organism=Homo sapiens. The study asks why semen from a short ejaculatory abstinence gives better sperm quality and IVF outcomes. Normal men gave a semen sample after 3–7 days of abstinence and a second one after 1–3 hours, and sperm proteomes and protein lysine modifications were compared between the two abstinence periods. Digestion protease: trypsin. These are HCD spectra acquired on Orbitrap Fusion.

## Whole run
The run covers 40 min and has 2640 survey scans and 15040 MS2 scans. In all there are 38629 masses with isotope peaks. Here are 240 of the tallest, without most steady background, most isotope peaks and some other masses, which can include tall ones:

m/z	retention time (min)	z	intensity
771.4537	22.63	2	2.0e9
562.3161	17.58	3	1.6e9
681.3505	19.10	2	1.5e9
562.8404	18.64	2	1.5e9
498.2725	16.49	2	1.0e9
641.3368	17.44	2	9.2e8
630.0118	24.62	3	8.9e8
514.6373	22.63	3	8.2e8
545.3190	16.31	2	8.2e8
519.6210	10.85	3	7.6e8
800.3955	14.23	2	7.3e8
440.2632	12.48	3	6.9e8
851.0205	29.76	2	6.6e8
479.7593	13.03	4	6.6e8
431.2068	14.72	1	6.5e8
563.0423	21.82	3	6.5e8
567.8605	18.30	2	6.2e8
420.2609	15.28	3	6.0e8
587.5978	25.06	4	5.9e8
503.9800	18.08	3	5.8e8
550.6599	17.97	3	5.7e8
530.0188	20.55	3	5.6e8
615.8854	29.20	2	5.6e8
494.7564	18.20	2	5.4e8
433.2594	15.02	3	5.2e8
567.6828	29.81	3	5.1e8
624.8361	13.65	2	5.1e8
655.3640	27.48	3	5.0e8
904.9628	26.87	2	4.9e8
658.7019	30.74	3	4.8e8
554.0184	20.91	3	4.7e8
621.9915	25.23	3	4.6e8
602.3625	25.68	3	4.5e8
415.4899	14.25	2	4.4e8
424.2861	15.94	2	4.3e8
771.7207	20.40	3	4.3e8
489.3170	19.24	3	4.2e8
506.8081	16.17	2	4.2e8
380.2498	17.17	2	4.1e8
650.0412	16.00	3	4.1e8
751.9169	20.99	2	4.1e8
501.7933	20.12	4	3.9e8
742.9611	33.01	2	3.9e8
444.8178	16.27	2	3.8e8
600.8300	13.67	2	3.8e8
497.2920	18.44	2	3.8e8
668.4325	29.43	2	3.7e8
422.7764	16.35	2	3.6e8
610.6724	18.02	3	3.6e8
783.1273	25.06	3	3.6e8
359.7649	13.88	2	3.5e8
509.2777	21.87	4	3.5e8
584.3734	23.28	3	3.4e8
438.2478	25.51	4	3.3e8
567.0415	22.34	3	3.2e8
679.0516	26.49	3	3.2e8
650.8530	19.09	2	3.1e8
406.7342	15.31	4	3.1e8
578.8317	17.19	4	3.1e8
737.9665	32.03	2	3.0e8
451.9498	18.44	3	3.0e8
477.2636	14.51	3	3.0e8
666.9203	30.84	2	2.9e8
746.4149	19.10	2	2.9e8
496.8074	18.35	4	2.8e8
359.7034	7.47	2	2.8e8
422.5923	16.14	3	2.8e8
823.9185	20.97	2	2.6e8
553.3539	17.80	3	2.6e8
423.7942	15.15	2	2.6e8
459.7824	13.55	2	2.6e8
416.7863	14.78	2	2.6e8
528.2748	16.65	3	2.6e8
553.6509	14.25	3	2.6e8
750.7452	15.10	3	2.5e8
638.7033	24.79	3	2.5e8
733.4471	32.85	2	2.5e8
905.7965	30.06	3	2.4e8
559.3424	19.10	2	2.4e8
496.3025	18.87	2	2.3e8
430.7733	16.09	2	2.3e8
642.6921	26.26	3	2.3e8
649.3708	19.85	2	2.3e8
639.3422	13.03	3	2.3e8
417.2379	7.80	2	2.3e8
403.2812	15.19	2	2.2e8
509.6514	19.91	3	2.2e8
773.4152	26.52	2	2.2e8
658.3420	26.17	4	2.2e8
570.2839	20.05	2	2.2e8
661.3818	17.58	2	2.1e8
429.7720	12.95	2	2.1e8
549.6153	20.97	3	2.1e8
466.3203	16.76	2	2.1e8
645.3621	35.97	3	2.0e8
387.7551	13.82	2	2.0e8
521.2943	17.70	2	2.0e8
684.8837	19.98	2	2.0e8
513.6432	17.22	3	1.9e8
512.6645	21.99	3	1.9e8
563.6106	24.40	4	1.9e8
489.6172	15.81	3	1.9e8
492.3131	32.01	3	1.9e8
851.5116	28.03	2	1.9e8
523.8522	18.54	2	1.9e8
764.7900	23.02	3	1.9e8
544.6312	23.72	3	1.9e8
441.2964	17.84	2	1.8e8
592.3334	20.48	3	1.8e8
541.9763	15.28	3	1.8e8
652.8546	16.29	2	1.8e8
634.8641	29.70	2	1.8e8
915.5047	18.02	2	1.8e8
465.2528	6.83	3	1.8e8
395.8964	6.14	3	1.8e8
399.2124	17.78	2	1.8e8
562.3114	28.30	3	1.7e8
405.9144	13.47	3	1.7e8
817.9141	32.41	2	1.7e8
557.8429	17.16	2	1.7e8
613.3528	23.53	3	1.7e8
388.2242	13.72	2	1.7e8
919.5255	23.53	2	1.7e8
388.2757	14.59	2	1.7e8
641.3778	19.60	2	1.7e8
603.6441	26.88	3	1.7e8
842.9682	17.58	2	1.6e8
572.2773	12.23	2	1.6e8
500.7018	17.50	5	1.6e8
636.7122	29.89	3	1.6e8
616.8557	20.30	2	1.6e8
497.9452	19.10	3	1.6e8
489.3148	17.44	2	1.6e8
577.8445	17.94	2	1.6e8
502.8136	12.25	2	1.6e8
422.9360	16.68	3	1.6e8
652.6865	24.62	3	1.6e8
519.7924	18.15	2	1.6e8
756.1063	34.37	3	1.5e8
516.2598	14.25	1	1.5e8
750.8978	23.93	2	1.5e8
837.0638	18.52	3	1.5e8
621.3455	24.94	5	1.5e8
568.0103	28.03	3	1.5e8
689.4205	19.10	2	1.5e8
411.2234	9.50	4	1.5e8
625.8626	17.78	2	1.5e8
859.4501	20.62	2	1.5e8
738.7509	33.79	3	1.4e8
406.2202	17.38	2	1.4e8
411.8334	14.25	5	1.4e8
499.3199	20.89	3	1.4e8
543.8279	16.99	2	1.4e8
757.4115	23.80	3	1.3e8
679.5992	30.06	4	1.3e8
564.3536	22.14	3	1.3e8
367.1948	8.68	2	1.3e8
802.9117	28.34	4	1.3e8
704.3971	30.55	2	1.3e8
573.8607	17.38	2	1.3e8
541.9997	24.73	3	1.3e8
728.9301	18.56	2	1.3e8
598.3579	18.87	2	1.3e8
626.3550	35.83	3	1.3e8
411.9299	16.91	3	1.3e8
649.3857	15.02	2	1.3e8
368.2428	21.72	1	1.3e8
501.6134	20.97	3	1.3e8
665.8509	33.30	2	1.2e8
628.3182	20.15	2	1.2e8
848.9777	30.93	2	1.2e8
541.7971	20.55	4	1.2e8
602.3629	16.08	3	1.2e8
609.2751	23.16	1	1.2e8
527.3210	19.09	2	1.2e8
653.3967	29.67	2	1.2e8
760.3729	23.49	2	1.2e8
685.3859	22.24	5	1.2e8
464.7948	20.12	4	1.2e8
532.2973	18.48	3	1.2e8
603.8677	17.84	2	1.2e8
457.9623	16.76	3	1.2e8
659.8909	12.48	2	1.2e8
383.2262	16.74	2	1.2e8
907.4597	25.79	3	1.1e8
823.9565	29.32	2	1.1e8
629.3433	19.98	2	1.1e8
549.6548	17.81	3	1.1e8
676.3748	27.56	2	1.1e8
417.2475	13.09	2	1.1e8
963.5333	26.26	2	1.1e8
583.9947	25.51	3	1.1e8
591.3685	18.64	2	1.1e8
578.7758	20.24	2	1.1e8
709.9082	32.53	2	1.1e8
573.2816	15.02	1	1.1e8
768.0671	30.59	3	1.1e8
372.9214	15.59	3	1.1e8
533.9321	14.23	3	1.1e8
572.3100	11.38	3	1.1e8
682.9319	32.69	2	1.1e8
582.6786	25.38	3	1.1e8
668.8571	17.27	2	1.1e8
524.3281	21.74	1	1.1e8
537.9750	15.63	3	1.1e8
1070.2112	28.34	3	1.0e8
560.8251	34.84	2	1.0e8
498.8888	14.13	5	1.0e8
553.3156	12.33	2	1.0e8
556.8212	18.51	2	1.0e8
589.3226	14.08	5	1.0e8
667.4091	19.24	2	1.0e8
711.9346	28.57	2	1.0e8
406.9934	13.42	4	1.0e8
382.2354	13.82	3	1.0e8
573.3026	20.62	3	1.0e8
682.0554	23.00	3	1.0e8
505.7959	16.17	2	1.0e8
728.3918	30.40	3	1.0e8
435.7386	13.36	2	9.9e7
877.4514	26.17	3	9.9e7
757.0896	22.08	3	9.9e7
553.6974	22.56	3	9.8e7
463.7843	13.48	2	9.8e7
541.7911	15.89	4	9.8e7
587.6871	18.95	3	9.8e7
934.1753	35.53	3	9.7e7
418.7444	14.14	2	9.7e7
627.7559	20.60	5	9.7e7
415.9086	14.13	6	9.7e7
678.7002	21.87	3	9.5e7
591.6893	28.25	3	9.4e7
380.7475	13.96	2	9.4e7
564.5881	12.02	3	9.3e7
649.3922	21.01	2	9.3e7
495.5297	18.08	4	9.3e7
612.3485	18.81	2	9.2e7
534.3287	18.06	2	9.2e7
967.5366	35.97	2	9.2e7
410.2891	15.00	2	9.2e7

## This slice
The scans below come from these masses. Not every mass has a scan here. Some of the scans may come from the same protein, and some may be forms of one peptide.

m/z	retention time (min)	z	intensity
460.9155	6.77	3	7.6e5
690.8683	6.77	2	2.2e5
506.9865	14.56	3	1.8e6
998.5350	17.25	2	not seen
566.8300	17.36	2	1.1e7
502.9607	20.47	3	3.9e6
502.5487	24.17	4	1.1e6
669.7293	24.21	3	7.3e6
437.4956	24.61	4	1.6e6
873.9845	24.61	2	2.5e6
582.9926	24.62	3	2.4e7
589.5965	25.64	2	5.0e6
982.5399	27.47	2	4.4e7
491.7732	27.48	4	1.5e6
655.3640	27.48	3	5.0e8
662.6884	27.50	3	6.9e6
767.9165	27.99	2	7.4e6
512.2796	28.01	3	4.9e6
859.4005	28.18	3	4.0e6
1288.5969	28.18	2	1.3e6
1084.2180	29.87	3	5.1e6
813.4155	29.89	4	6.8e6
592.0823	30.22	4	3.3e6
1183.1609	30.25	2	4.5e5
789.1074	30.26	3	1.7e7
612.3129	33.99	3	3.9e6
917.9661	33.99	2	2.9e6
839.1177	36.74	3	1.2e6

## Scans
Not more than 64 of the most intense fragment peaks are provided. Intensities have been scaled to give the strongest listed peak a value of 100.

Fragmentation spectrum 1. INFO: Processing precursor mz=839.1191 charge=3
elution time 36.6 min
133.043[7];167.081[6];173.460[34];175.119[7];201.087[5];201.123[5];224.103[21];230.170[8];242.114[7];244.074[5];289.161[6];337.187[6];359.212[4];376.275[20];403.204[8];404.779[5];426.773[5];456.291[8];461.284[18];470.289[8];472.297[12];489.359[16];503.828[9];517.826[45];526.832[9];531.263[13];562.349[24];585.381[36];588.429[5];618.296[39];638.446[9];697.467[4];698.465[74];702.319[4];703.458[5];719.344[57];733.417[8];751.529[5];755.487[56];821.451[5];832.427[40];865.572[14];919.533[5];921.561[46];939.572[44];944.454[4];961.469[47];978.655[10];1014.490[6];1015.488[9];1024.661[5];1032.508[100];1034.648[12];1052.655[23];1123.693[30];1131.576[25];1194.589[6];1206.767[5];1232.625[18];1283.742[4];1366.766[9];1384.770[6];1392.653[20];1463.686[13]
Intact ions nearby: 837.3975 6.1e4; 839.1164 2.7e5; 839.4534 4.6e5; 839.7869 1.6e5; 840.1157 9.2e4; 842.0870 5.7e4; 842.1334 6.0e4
Peaks accounted for:
175.119 y1
289.161 y2
403.204 y3
531.263 y4
618.296 y5
719.344 y6
832.427 y7
961.469 y8
1032.508 y9
1131.576 y10
1232.625 y11
1392.653 y12
1463.686 y13
359.212 b1
472.297 b2
585.381 b3
698.465 b4
755.487 b5
939.572 b7
1052.655 b8
1123.693 b9
1384.770 b11
702.319 y6-NH3
1014.490 y9-H2O
1015.488 y9-NH3
921.561 b7-H2O
1034.648 b8-H2O
1366.766 b11-H2O
1024.661 a8
201.087 int AE
201.123 int SI
224.103 int GPS-H2O
242.114 int GPS
133.043 C(cam) immonium
230.170 cleaved tag
Peptide: (+229.16)-ELLLGPSIAC(+57.02)TVAELTSQNNR
Confidence: confident, 99%
Source protein: Conserved oligomeric Golgi complex subunit 3 (COG3, Q96JB2)

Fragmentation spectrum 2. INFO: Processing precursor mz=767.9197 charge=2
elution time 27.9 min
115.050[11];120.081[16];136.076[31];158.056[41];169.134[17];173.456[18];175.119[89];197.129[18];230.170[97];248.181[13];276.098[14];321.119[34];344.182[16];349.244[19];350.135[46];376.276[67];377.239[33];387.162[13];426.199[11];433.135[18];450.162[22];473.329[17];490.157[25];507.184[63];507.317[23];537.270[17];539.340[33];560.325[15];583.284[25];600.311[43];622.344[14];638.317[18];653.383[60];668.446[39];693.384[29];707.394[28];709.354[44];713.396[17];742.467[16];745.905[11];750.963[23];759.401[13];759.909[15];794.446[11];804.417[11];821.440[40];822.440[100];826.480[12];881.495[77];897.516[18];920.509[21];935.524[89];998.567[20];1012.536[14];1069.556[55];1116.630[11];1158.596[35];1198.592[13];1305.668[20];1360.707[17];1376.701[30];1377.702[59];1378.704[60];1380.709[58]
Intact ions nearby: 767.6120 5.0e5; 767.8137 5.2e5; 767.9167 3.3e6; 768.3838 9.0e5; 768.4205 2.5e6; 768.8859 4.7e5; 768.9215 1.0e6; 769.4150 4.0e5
Peaks accounted for:
175.119 y1
600.311 y5
713.396 y6
826.480 y7
897.516 y8
998.567 y9
1158.596 y10
377.239 b1
537.270 b2
638.317 b3
709.354 b4
822.440 b5
935.524 b6
1360.707 b10
387.162 y3-NH3
583.284 y5-NH3
349.244 a1
794.446 a5
759.401 precursor-NH3^2
426.199 int PVND
120.081 F immonium
230.170 cleaved tag
759.909 precursor-NH3^2 iso1
Peptide: (+229.16)-FC(+57.02)TALLPVNDR
Confidence: confident, 99%
Source protein: Phospholipase A1 member A (PLA1A, Q53H76)

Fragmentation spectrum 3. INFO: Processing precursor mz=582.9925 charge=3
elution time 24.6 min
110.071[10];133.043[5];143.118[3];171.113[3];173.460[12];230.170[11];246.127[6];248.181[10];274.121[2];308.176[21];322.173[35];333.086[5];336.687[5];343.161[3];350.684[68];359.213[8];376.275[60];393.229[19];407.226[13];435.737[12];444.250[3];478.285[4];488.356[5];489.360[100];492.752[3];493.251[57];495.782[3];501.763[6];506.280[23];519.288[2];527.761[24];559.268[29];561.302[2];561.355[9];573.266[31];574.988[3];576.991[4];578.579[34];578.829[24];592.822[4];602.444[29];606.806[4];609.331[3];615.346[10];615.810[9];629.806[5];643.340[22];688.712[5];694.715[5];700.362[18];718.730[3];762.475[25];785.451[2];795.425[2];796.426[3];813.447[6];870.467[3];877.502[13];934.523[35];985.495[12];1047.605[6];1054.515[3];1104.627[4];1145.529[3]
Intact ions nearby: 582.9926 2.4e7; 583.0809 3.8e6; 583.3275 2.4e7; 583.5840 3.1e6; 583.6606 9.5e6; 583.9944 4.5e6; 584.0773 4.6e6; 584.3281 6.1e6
Peaks accounted for:
376.275 y1
489.360 y2
602.444 y3
762.475 y4
877.502 y5
934.523 y6
1047.605 y7
1104.627 y8
359.213 b1
506.280 b2
643.340 b3
322.173 b3^2
700.362 b4
350.684 b4^2
813.447 b5
407.226 b5^2
870.467 b6
435.737 b6^2
985.495 b7
493.251 b7^2
1145.529 b8
573.266 b8^2
629.806 b9^2
478.285 a2
615.346 a3
785.451 a5
576.991 precursor-H2O^3
143.118 int GL-CO
171.113 int GL
246.127 int C(+57.02)I-CO
274.121 int C(+57.02)I
333.086 int GDC(+57.02)
343.161 int GLGD
110.071 H immonium
133.043 C(cam) immonium
230.170 cleaved tag
Peptide: (+229.16)-EFHGLGDC(+57.02)IIK(+229.16)
Confidence: confident, 99%
Source protein: ADP/ATP translocase 1 (SLC25A4, P12235)

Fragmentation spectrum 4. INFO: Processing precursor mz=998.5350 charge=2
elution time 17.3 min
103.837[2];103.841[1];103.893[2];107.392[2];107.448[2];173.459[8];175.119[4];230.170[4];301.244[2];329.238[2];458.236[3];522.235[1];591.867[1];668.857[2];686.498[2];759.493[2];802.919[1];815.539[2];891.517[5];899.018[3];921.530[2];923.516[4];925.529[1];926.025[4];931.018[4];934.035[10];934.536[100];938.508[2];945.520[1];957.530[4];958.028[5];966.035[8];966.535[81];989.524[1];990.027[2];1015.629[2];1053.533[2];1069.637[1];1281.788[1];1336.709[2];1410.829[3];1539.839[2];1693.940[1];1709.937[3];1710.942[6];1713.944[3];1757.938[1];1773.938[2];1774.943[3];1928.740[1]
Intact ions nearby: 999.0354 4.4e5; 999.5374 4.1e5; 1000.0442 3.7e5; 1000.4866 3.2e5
Peaks accounted for:
175.119 y1
522.235 y4
329.238 b1
686.498 b2
815.539 b3
458.236 y4-CH4SO
1069.637 b6-CH4SO
1281.788 b8-CH4SO
1410.829 b9-CH4SO
301.244 a1
966.535 precursor-CH4SO^2
989.524 precursor-H2O^2
990.027 precursor-NH3^2
230.170 cleaved tag
Peptide: (+229.16)-VK(+229.16)EGM(+15.99)NIVEAM(+15.99)ER
Confidence: probable, 90%
Source protein: Peptidyl-prolyl cis-trans isomerase A (PPIA, P62937)

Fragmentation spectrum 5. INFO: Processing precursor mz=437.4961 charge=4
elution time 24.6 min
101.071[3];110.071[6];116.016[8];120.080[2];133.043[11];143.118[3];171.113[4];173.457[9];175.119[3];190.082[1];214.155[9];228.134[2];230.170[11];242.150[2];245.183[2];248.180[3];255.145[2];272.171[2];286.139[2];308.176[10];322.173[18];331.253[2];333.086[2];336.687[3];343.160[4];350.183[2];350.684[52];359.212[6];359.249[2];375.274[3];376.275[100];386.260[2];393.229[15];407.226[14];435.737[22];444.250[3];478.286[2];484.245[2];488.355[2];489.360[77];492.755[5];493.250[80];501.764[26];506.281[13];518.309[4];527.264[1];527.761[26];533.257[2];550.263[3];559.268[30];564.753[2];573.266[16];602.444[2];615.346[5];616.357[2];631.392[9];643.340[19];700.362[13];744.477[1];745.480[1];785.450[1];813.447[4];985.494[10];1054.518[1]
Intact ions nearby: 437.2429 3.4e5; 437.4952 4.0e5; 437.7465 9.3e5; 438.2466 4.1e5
The same neutral mass as scan 3, in a different charge state and at about the same time. Recurring here: that scan's b5^2, b6^2, b7, b7^2, b8^2, y1, y2 and y3.
Peaks accounted for:
376.275 y1
489.360 y2
245.183 y2^2
602.444 y3
359.212 b1
506.281 b2
643.340 b3
322.173 b3^2
700.362 b4
350.684 b4^2
813.447 b5
407.226 b5^2
435.737 b6^2
985.494 b7
493.250 b7^2
573.266 b8^2
359.249 y1-NH3
484.245 b7-H2O^2
478.286 a2
615.346 a3
785.450 a5
143.118 int GL-CO
171.113 int GL
228.134 int GLG
286.139 int LGD
333.086 int GDC(+57.02)
343.160 int GLGD
110.071 H immonium
120.080 F immonium
133.043 C(cam) immonium
230.170 cleaved tag
Peptide: (+229.16)-EFHGLGDC(+57.02)IIK(+229.16)
Confidence: confident, 99%
Source protein: ADP/ATP translocase 1 (SLC25A4, P12235)

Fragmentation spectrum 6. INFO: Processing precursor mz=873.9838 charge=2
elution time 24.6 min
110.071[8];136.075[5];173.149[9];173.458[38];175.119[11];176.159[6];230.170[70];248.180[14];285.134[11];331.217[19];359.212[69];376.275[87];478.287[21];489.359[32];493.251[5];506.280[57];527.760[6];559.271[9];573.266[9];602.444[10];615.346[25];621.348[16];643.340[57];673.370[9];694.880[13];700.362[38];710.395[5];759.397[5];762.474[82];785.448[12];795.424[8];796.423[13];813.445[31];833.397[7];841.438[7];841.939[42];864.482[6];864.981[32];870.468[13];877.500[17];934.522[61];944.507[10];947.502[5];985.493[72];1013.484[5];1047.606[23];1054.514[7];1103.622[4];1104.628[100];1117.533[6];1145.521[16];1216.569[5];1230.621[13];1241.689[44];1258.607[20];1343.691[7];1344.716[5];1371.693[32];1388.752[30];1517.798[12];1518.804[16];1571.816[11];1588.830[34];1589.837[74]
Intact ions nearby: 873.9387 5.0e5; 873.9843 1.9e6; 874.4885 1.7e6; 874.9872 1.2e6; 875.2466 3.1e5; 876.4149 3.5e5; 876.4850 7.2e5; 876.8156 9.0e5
Same neutral mass as scan 5, at another charge and at about the same time. The peaks in common include that scan's b4, b5, b7, b7^2, b8^2, y1, y2 and y3.
Peaks accounted for:
376.275 y1
489.359 y2
602.444 y3
762.474 y4
877.500 y5
934.522 y6
1047.606 y7
1104.628 y8
1241.689 y9
621.348 y9^2
1388.752 y10
694.880 y10^2
359.212 b1
506.280 b2
643.340 b3
700.362 b4
813.445 b5
870.468 b6
985.493 b7
493.251 b7^2
1145.521 b8
573.266 b8^2
1258.607 b9
1371.693 b10
331.217 a1
478.287 a2
615.346 a3
785.448 a5
1117.533 a8
1230.621 a9
1343.691 a10
864.981 precursor-H2O^2
285.134 int FH
110.071 H immonium
230.170 cleaved tag
Peptide: (+229.16)-EFHGLGDC(+57.02)IIK(+229.16)
Confidence: confident, 99%
Source protein: ADP/ATP translocase 1 (SLC25A4, P12235)

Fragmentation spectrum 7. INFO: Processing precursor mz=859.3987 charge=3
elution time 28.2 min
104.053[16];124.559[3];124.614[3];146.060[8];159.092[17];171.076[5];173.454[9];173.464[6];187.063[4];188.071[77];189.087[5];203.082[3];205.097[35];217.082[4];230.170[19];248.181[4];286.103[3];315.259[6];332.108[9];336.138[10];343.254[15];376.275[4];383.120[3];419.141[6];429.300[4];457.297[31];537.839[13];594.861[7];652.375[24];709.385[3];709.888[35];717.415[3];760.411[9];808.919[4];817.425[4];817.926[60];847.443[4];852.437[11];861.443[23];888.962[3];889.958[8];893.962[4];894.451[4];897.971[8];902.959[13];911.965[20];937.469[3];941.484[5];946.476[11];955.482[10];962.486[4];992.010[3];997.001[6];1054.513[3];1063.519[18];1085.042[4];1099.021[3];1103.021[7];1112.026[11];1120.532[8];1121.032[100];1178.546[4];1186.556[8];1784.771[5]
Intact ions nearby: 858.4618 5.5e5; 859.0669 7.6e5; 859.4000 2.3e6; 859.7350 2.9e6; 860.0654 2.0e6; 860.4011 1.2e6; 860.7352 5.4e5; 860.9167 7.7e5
Peaks accounted for:
205.097 y1
336.138 y2
343.254 b1
457.297 b2
717.415 b4
537.839 b5^2
594.861 b6^2
652.375 b7^2
709.888 b8^2
760.411 b9^2
817.926 b10^2
861.443 b11^2
911.965 b12^2
955.482 b13^2
1063.519 b15^2
1121.032 b16^2
1186.556 b17^2
808.919 b10-H2O^2
852.437 b11-H2O^2
902.959 b12-H2O^2
946.476 b13-H2O^2
997.001 b14-H2O^2
1054.513 b15-H2O^2
1112.026 b16-H2O^2
315.259 a1
429.300 a2
171.076 int ST-H2O
189.087 int ST
217.082 int DT
332.108 int DDT
419.141 int DTDS
962.486 int PYK(+229.16)NDD
104.053 M immonium
159.092 W immonium
230.170 cleaved tag
Peptide: (+229.16)-LNPYK(+229.16)NDDTDSTSTDDMW
Confidence: confident, 99%
Source protein: Protein phosphatase 1A (PPM1A, P35813)

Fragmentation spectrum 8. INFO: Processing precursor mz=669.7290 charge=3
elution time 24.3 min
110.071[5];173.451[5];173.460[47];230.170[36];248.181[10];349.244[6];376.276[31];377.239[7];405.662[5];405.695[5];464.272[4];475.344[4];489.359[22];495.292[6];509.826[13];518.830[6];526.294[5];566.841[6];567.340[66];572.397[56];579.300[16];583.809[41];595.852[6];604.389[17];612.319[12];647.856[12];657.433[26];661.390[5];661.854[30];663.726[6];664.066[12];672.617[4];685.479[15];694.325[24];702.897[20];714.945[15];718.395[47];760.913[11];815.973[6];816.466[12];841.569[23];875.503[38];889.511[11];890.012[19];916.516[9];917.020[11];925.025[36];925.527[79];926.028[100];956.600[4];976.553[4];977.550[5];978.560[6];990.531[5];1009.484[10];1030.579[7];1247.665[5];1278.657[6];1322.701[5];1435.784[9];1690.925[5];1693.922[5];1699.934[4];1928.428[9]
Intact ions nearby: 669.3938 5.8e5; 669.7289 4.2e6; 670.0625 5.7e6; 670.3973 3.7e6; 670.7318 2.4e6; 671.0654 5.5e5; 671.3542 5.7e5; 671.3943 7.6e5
Peaks accounted for:
376.276 y1
475.344 y2
572.397 y3
685.479 y4
841.569 y6
956.600 y7
657.433 y8^2
714.945 y9^2
815.973 y11^2
377.239 b1
464.272 b2
579.300 b3
694.325 b4
526.294 b5^2
583.809 b6^2
612.319 b7^2
1322.701 b8
661.854 b8^2
1435.784 b9
718.395 b9^2
349.244 a1
663.726 precursor-H2O^3
230.170 cleaved tag
664.066 precursor-H2O^3 iso1
Peptide: (+229.16)-FSDDK(+229.16)DGVLPVK(+229.16)
Confidence: confident, 99%
Source protein: Rab3 GTPase-activating protein non-catalytic subunit (RAB3GAP2, Q9H2M9)

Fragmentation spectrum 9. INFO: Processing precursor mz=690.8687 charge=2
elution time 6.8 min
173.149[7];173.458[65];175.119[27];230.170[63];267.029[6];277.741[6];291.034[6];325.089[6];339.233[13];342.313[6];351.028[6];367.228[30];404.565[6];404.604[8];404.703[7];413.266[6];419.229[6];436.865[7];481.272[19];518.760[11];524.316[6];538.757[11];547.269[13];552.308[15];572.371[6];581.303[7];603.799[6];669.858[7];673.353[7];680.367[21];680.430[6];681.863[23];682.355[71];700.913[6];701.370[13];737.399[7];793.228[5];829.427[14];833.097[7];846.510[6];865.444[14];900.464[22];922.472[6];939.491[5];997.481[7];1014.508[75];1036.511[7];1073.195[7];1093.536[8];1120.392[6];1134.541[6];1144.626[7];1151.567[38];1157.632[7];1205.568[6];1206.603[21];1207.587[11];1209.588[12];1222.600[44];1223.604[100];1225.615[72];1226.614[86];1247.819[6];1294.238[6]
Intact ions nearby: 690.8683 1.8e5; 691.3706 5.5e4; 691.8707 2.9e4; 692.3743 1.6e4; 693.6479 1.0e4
Peaks accounted for:
175.119 y1
701.370 y7
829.427 y8
900.464 y9
1014.508 y10
367.228 b1
481.272 b2
552.308 b3
680.367 b4
865.444 b6
922.472 b7
1036.511 b8
518.760 b8^2
1093.536 b9
547.269 b9^2
997.481 y10-NH3
538.757 b9-NH3^2
339.233 a1
524.316 a3
681.863 precursor-H2O^2
682.355 precursor-NH3^2
230.170 cleaved tag
Peptide: (+229.16)-HNAQGQGNGLR
Confidence: confident, 99%
Source protein: Protein phosphatase 1A (PPM1A, P35813)

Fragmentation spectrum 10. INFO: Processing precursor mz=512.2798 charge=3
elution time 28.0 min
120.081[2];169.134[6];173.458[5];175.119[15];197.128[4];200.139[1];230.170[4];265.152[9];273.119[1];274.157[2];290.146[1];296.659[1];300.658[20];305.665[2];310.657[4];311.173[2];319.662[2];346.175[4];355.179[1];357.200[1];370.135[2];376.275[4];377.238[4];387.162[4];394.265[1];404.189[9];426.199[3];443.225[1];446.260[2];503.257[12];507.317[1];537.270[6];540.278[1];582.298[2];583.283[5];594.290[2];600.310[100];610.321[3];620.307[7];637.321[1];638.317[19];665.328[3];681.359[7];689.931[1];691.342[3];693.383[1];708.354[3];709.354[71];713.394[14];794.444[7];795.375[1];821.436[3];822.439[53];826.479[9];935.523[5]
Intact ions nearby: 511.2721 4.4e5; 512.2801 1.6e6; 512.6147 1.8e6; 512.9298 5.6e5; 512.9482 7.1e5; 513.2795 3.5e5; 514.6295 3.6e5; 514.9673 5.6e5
Same neutral mass as scan 2, in a different charge state and at about the same time. Recurring here: that scan's b3, b4, b5, b6, y1, y5, y6 and y7.
Peaks accounted for:
175.119 y1
290.146 y2
404.189 y3
503.257 y4
600.310 y5
300.658 y5^2
713.394 y6
357.200 y6^2
826.479 y7
377.238 b1
537.270 b2
638.317 b3
709.354 b4
822.439 b5
935.523 b6
273.119 y2-NH3
387.162 y3-NH3
582.298 y5-H2O
583.283 y5-NH3
620.307 b3-H2O
691.342 b4-H2O
610.321 a3
681.359 a4
794.444 a5
169.134 int PV-CO
197.128 int PV
311.173 int PVN
426.199 int PVND
120.081 F immonium
230.170 cleaved tag
Peptide: (+229.16)-FC(+57.02)TALLPVNDR
Confidence: confident, 99%
Source protein: Phospholipase A1 member A (PLA1A, Q53H76)

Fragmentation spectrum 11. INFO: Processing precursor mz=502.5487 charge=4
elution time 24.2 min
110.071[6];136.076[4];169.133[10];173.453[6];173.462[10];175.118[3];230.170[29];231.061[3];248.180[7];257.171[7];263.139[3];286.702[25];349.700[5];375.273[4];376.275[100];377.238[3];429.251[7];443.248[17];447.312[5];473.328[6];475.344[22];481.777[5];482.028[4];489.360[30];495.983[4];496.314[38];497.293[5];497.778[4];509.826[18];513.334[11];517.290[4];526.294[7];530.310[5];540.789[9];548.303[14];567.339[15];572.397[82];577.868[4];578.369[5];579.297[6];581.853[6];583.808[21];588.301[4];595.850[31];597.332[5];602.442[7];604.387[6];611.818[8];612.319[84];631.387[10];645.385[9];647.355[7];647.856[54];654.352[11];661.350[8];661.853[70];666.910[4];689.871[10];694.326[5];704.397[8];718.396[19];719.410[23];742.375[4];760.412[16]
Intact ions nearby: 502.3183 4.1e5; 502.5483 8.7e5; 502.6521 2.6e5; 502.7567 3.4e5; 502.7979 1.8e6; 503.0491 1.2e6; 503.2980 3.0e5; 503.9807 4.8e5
The same neutral mass as scan 8, at another charge and at about the same time. Recurring here: that scan's b5^2, b6^2, b7^2, b8^2, b9^2, y1, y2 and y3.
Peaks accounted for:
376.275 y1
475.344 y2
572.397 y3
286.702 y3^2
377.238 b1
579.297 b3
694.326 b4
526.294 b5^2
583.808 b6^2
612.319 b7^2
661.853 b8^2
718.396 b9^2
517.290 b5-H2O^2
231.061 int DD
530.310 int K(+229.16)DG
230.170 cleaved tag
Peptide: (+229.16)-FSDDK(+229.16)DGVLPVK(+229.16)
Confidence: confident, 99%
Source protein: Rab3 GTPase-activating protein non-catalytic subunit (RAB3GAP2, Q9H2M9)

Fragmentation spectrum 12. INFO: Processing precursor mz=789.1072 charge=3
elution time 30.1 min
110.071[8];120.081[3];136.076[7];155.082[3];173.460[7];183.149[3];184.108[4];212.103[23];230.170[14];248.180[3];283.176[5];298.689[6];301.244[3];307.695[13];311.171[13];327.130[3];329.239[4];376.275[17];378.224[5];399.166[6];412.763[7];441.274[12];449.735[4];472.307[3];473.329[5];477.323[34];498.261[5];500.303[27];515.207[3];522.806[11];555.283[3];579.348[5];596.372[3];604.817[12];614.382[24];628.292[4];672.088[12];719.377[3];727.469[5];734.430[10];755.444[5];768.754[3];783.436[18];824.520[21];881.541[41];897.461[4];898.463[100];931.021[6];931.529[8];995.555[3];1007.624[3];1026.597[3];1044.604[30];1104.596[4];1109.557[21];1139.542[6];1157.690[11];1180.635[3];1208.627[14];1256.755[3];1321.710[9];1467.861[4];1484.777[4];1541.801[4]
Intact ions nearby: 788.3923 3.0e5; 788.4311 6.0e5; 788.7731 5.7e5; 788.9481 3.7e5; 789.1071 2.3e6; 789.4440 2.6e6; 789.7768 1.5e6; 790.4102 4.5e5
Peaks accounted for:
376.275 y1
477.323 y2
614.382 y3
307.695 y3^2
727.469 y4
824.520 y5
412.763 y5^2
881.541 y6
441.274 y6^2
1044.604 y7
522.806 y7^2
1157.690 y8
579.348 y8^2
1256.755 y9
1467.861 y11
734.430 y11^2
329.239 b1
500.303 b3
783.436 b5
898.463 b6
1109.557 b8
1208.627 b9
1321.710 b10
1484.777 b11
1541.801 b12
596.372 y3-H2O
298.689 y3-H2O^2
1026.597 y7-H2O
301.244 a1
472.307 a3
755.444 a5
1180.635 a9
155.082 int GP
184.108 int NP-CO
212.103 int NP
311.171 int PNV
327.130 int DPN
399.166 int PWD
110.071 H immonium
136.076 Y immonium
230.170 cleaved tag
Peptide: (+229.16)-VGNPWDPNVLYGPLHTK(+229.16)
Confidence: confident, 99%
Source protein: Alpha-aminoadipic semialdehyde dehydrogenase (ALDH7A1, P49419)

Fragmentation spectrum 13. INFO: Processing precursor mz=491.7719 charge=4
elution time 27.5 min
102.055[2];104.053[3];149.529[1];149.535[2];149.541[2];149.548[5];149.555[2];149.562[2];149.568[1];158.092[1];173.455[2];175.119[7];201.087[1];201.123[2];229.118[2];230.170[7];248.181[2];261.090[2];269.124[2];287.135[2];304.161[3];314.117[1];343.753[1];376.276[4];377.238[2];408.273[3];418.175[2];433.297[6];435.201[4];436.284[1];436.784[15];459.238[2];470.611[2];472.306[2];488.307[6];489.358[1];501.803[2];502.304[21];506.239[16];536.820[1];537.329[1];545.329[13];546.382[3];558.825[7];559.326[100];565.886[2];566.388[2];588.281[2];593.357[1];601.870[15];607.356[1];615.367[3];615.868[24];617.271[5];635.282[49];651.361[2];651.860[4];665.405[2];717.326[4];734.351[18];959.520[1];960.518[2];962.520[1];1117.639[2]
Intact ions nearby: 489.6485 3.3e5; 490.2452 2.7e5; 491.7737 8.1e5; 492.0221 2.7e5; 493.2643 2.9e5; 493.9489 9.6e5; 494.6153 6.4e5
Peaks accounted for:
175.119 y1
304.161 y2
435.201 y3
506.239 y4
635.282 y5
734.351 y6
343.753 b2^2
408.273 b3^2
436.784 b4^2
502.304 b5^2
1117.639 b6
559.326 b6^2
615.868 b7^2
665.405 b8^2
158.092 y1-NH3
287.135 y2-NH3
418.175 y3-NH3
617.271 y5-H2O
717.326 y6-NH3
607.356 b7-NH3^2
201.087 int EA
201.123 int VE-CO
229.118 int VE
261.090 int ME
102.055 E immonium
104.053 M immonium
230.170 cleaved tag
Peptide: (+229.16)-VK(+229.16)EGMNIVEAMER
Confidence: confident, 99%
Source protein: Peptidyl-prolyl cis-trans isomerase A (PPIA, P62937)

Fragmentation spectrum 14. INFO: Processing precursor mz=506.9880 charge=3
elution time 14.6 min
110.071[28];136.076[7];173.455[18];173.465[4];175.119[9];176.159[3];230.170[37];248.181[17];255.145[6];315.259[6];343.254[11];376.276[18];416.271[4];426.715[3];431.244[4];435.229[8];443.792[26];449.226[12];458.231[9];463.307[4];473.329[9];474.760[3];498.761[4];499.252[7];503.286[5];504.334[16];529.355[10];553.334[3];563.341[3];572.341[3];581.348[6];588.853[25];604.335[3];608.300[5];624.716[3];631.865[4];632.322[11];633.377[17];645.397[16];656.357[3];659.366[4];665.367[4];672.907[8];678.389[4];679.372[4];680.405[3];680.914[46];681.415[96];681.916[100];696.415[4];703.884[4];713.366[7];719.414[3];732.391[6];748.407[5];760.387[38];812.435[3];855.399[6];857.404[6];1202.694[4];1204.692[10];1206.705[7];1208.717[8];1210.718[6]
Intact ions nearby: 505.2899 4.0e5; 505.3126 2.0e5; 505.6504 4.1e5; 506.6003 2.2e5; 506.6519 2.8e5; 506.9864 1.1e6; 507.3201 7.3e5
Peaks accounted for:
376.276 y1
504.334 y3
633.377 y4
748.407 y5
553.334 y6^2
588.853 y7^2
343.254 b1
443.792 b4^2
572.341 b7^2
563.341 b7-H2O^2
315.259 a1
230.170 cleaved tag
Peptide: (+229.16)-IAK(+229.16)DEGAK(+229.16)
Confidence: confident, 99%
Source protein: ADP/ATP translocase 1 (SLC25A4, P12235)

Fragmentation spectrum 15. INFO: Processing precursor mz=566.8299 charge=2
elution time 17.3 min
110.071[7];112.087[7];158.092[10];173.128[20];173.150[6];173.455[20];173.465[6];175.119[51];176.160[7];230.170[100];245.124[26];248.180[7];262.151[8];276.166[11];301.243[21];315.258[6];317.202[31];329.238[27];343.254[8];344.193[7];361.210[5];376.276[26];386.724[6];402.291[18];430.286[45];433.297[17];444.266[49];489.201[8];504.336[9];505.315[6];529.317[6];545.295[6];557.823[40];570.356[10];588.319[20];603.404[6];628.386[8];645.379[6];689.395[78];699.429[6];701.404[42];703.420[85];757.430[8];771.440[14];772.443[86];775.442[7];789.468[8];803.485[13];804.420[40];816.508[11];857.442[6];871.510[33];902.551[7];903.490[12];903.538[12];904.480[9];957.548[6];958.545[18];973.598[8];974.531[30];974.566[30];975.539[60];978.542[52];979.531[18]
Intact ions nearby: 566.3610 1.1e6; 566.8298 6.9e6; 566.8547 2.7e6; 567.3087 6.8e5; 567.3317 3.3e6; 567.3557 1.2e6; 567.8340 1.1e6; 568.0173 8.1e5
Peaks accounted for:
175.119 y1
262.151 y2
689.395 y7
804.420 y8
329.238 b1
444.266 b2
588.319 b4
701.404 b5
772.443 b6
871.510 b7
958.545 b8
158.092 y1-NH3
245.124 y2-NH3
344.193 y3-NH3
301.243 a1
557.823 precursor-H2O^2
112.087 R-NH3 immonium
230.170 cleaved tag
Peptide: (+229.16)-VN(+0.98)GSLAVSR
Confidence: confident, 99%
Source protein: Protein phosphatase 1A (PPM1A, P35813) (or a close relative)

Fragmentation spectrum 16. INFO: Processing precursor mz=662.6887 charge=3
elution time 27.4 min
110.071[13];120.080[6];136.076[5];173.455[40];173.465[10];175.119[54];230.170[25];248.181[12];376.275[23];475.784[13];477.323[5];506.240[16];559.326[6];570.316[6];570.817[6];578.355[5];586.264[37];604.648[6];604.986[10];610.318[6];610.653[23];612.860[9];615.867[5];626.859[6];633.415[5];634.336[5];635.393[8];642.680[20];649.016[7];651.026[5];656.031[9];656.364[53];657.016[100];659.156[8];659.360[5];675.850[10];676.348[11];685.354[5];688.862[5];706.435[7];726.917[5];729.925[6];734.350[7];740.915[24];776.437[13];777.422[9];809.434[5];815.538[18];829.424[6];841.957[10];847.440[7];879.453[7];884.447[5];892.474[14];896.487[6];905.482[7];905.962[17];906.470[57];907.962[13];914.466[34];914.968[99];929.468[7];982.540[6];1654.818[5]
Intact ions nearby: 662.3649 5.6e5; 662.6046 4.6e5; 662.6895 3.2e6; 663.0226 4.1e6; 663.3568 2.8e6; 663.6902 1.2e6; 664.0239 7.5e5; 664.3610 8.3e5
Peaks accounted for: -
Peptide: unidentified

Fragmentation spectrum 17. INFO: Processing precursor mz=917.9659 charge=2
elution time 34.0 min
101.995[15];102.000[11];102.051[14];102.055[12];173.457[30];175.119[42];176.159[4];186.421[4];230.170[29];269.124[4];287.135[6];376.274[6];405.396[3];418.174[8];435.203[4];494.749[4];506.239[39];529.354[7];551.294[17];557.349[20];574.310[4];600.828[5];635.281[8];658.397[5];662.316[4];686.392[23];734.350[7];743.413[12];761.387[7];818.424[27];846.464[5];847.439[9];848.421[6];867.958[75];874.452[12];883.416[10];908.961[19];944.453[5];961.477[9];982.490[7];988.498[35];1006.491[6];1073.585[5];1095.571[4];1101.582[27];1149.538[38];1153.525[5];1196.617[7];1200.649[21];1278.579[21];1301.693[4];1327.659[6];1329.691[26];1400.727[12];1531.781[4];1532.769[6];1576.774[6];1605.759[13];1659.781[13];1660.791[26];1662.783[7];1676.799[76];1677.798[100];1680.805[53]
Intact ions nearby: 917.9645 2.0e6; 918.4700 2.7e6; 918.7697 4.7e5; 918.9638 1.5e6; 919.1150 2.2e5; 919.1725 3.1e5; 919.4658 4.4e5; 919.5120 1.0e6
Against scan 13, the neutral mass is about 129.14 Da lighter. The peaks in common include that scan's y1, y3, y4, y5 and y6. Shifted by that mass, divided by the ion's charge: scan 13's b6 to 988.498, b6^2 to 494.749, b7^2 to 551.294, b8^2 to 600.828.
Peaks accounted for:
175.119 y1
435.203 y3
506.239 y4
635.281 y5
734.350 y6
847.439 y7
961.477 y8
1149.538 y10
1278.579 y11
557.349 b2
686.392 b3
743.413 b4
874.452 b5
988.498 b6
494.749 b6^2
1101.582 b7
551.294 b7^2
1200.649 b8
600.828 b8^2
1329.691 b9
1400.727 b10
1531.781 b11
287.135 y2-NH3
418.174 y3-NH3
944.453 y8-NH3
529.354 a2
658.397 a3
846.464 a5
1073.585 a7
1301.693 a9
908.961 precursor-H2O^2
102.055 E immonium
230.170 cleaved tag
Peptide: (+229.16)-VK(+100.02)EGMNIVEAMER
Confidence: probable, 90%
Source protein: Peptidyl-prolyl cis-trans isomerase A (PPIA, P62937)

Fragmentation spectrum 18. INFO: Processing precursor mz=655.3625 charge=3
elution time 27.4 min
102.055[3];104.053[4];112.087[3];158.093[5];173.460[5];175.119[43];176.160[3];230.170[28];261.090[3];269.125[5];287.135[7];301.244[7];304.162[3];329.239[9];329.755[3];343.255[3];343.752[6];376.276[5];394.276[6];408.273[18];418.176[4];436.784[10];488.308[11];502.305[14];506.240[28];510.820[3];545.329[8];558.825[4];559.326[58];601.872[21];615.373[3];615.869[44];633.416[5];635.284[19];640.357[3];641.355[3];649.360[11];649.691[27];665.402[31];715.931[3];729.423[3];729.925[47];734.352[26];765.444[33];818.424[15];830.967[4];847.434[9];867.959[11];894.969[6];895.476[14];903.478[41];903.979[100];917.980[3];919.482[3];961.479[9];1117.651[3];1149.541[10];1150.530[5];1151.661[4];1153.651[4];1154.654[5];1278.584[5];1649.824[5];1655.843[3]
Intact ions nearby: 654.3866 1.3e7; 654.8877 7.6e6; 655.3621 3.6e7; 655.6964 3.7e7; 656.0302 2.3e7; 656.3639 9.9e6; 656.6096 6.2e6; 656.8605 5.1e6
The same neutral mass as scan 13, at another charge and at about the same time. Recurring here: scan 13's b6^2, b7^2, b8^2, y1, y2, y4, y5 and y6.
Peaks accounted for:
175.119 y1
304.162 y2
506.240 y4
635.284 y5
734.352 y6
847.434 y7
961.479 y8
1149.541 y10
1278.584 y11
818.424 y12^2
329.239 b1
343.752 b2^2
408.273 b3^2
436.784 b4^2
502.305 b5^2
1117.651 b6
559.326 b6^2
615.869 b7^2
665.402 b8^2
729.925 b9^2
765.444 b10^2
830.967 b11^2
895.476 b12^2
158.093 y1-NH3
287.135 y2-NH3
418.176 y3-NH3
301.244 a1
649.360 precursor-H2O^3
649.691 precursor-NH3^3
261.090 int ME
102.055 E immonium
104.053 M immonium
112.087 R-NH3 immonium
230.170 cleaved tag
Peptide: (+229.16)-VK(+229.16)EGMNIVEAMER
Confidence: confident, 99%
Source protein: Peptidyl-prolyl cis-trans isomerase A (PPIA, P62937)

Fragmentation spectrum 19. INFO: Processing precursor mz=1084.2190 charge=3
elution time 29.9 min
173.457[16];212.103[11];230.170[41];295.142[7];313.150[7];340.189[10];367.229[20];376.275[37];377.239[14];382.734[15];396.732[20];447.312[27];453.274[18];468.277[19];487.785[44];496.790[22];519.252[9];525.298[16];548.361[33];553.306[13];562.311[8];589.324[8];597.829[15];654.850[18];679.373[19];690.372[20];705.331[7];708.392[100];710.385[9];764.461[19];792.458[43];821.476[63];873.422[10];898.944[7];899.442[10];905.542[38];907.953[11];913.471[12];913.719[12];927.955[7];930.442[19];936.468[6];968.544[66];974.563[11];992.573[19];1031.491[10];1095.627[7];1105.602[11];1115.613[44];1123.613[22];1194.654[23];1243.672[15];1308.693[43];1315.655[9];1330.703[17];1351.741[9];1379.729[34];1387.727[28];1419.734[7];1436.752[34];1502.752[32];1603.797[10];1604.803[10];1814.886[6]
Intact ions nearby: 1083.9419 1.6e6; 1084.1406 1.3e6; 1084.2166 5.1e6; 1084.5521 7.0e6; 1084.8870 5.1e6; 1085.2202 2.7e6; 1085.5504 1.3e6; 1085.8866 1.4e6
Peaks accounted for:
376.275 y1
447.312 y2
548.361 y3
708.392 y4
821.476 y5
968.544 y6
1115.613 y7
1243.672 y8
1330.703 y9
1387.727 y10
1502.752 y11
1603.797 y12
1814.886 y14
907.953 y14^2
936.468 y15^2
367.229 b1
468.277 b2
525.298 b3
679.373 b5
340.189 b5^2
792.458 b6
396.732 b6^2
905.542 b7
453.274 b7^2
992.573 b8
496.790 b8^2
1123.613 b9
562.311 b9^2
1194.654 b10
597.829 b10^2
1308.693 b11
654.850 b11^2
1379.729 b12
690.372 b12^2
1436.752 b13
898.944 y14-H2O^2
899.442 y14-NH3^2
927.955 y15-NH3^2
974.563 b8-H2O
487.785 b8-H2O^2
1105.602 b9-H2O
553.306 b9-H2O^2
1419.734 b13-NH3
764.461 a6
1351.741 a12
212.103 int PN
295.142 int FF
313.150 int PNT
230.170 cleaved tag
1604.803 y12 iso1
Peptide: (+229.16)-HTGPGILSMANAGPNTN(+0.98)GSQFFIC(+57.02)TAK(+229.16)
Confidence: confident, 99%
Source protein: Peptidyl-prolyl cis-trans isomerase A (PPIA, P62937)

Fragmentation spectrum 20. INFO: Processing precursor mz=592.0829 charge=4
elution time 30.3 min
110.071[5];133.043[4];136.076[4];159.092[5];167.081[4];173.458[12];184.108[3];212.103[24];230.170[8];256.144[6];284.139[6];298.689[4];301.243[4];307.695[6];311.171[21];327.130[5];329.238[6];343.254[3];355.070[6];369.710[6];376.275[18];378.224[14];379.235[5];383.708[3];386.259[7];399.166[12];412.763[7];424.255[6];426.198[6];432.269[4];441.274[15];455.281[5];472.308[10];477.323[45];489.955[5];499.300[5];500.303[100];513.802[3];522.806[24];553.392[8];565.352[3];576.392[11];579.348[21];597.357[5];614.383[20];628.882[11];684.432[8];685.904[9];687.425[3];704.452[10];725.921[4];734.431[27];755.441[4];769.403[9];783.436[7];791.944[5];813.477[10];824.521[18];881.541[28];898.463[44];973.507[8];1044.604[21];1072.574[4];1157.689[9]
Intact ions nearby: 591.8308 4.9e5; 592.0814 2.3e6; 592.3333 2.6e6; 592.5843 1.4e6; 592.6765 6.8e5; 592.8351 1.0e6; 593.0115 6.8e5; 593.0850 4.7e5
Same neutral mass as scan 12, in a different charge state and at about the same time. Recurring here: that scan's y5^2, y6, y6^2, y7, y7^2, y8, y8^2 and y11^2.
Peaks accounted for:
376.275 y1
477.323 y2
614.383 y3
307.695 y3^2
824.521 y5
412.763 y5^2
881.541 y6
441.274 y6^2
1044.604 y7
522.806 y7^2
1157.689 y8
579.348 y8^2
628.882 y9^2
685.904 y10^2
734.431 y11^2
489.955 y11^3
791.944 y12^2
329.238 b1
386.259 b2
500.303 b3
597.357 b4
783.436 b5
898.463 b6
298.689 y3-H2O^2
432.269 y6-H2O^2
513.802 y7-H2O^2
725.921 y11-NH3^2
301.243 a1
472.308 a3
755.441 a5
184.108 int NP-CO
212.103 int NP
256.144 int PW-CO
284.139 int PW
311.171 int PNV
327.130 int DPN
399.166 int PWD
424.255 int PNVL
426.198 int DPNV
110.071 H immonium
136.076 Y immonium
159.092 W immonium
230.170 cleaved tag
Peptide: (+229.16)-VGNPWDPNVLYGPLHTK(+229.16)
Confidence: confident, 99%
Source protein: Alpha-aminoadipic semialdehyde dehydrogenase (ALDH7A1, P49419)
Likely also present: (+229.16)-LPLMEC(+57.02)VQVTK(+229.16), 3+, precursor 592.68. Ions: b3 553.392, y3 576.392, b4 684.432, y4 704.452, b5 813.477, b6 973.507, b7 1072.574

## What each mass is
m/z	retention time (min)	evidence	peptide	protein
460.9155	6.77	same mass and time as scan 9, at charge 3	(+229.16)-HNAQGQGNGLR	PPM1A
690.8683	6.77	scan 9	(+229.16)-HNAQGQGNGLR	PPM1A
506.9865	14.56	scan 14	(+229.16)-IAK(+229.16)DEGAK(+229.16)	SLC25A4
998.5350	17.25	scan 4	(+229.16)-VK(+229.16)EGM(+15.99)NIVEAM(+15.99)ER	PPIA
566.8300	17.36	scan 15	(+229.16)-VN(+0.98)GSLAVSR	PPM1A (or a close relative)
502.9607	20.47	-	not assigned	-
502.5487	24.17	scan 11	(+229.16)-FSDDK(+229.16)DGVLPVK(+229.16)	RAB3GAP2
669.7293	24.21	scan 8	(+229.16)-FSDDK(+229.16)DGVLPVK(+229.16)	RAB3GAP2
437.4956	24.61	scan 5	(+229.16)-EFHGLGDC(+57.02)IIK(+229.16)	SLC25A4
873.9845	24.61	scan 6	(+229.16)-EFHGLGDC(+57.02)IIK(+229.16)	SLC25A4
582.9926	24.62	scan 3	(+229.16)-EFHGLGDC(+57.02)IIK(+229.16)	SLC25A4
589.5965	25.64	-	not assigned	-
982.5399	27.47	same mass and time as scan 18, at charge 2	(+229.16)-VK(+229.16)EGMNIVEAMER	PPIA
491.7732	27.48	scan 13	(+229.16)-VK(+229.16)EGMNIVEAMER	PPIA
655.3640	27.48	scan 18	(+229.16)-VK(+229.16)EGMNIVEAMER	PPIA
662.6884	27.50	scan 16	not assigned	-
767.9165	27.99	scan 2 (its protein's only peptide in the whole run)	(+229.16)-FC(+57.02)TALLPVNDR	PLA1A (rests on one peptide)
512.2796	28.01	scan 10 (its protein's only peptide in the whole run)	(+229.16)-FC(+57.02)TALLPVNDR	PLA1A (rests on one peptide)
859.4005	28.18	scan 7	(+229.16)-LNPYK(+229.16)NDDTDSTSTDDMW	PPM1A
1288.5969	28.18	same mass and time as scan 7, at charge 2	(+229.16)-LNPYK(+229.16)NDDTDSTSTDDMW	PPM1A
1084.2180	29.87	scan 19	(+229.16)-HTGPGILSMANAGPNTN(+0.98)GSQFFIC(+57.02)TAK(+229.16)	PPIA
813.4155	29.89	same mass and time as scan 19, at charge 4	(+229.16)-HTGPGILSMANAGPNTN(+0.98)GSQFFIC(+57.02)TAK(+229.16)	PPIA
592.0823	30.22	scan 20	(+229.16)-VGNPWDPNVLYGPLHTK(+229.16)	ALDH7A1
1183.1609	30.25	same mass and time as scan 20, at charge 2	(+229.16)-VGNPWDPNVLYGPLHTK(+229.16)	ALDH7A1
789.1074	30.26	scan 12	(+229.16)-VGNPWDPNVLYGPLHTK(+229.16)	ALDH7A1
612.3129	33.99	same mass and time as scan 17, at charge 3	(+229.16)-VK(+100.02)EGMNIVEAMER	PPIA
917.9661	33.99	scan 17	(+229.16)-VK(+100.02)EGMNIVEAMER	PPIA
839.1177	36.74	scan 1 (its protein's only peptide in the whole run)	(+229.16)-ELLLGPSIAC(+57.02)TVAELTSQNNR	COG3 (rests on one peptide)

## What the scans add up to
- Scans 3, 5, 6 and 14: 2 peptides of ADP/ATP translocase 1 (SLC25A4, P12235). These scans cover residues 153-163 and 261-268 of its 298 residues.
- Scans 4, 13, 17, 18 and 19: 2 peptides of Peptidyl-prolyl cis-trans isomerase A (PPIA, P62937). These scans cover residues 92-118 and 132-144 of its 165 residues.
- Scans 7, 9 and 15: 3 peptides of Protein phosphatase 1A (PPM1A, P35813). These scans cover residues 13-23, 187-195 and 365-382 of its 382 residues. 1 of the peptides could also come from a close relative.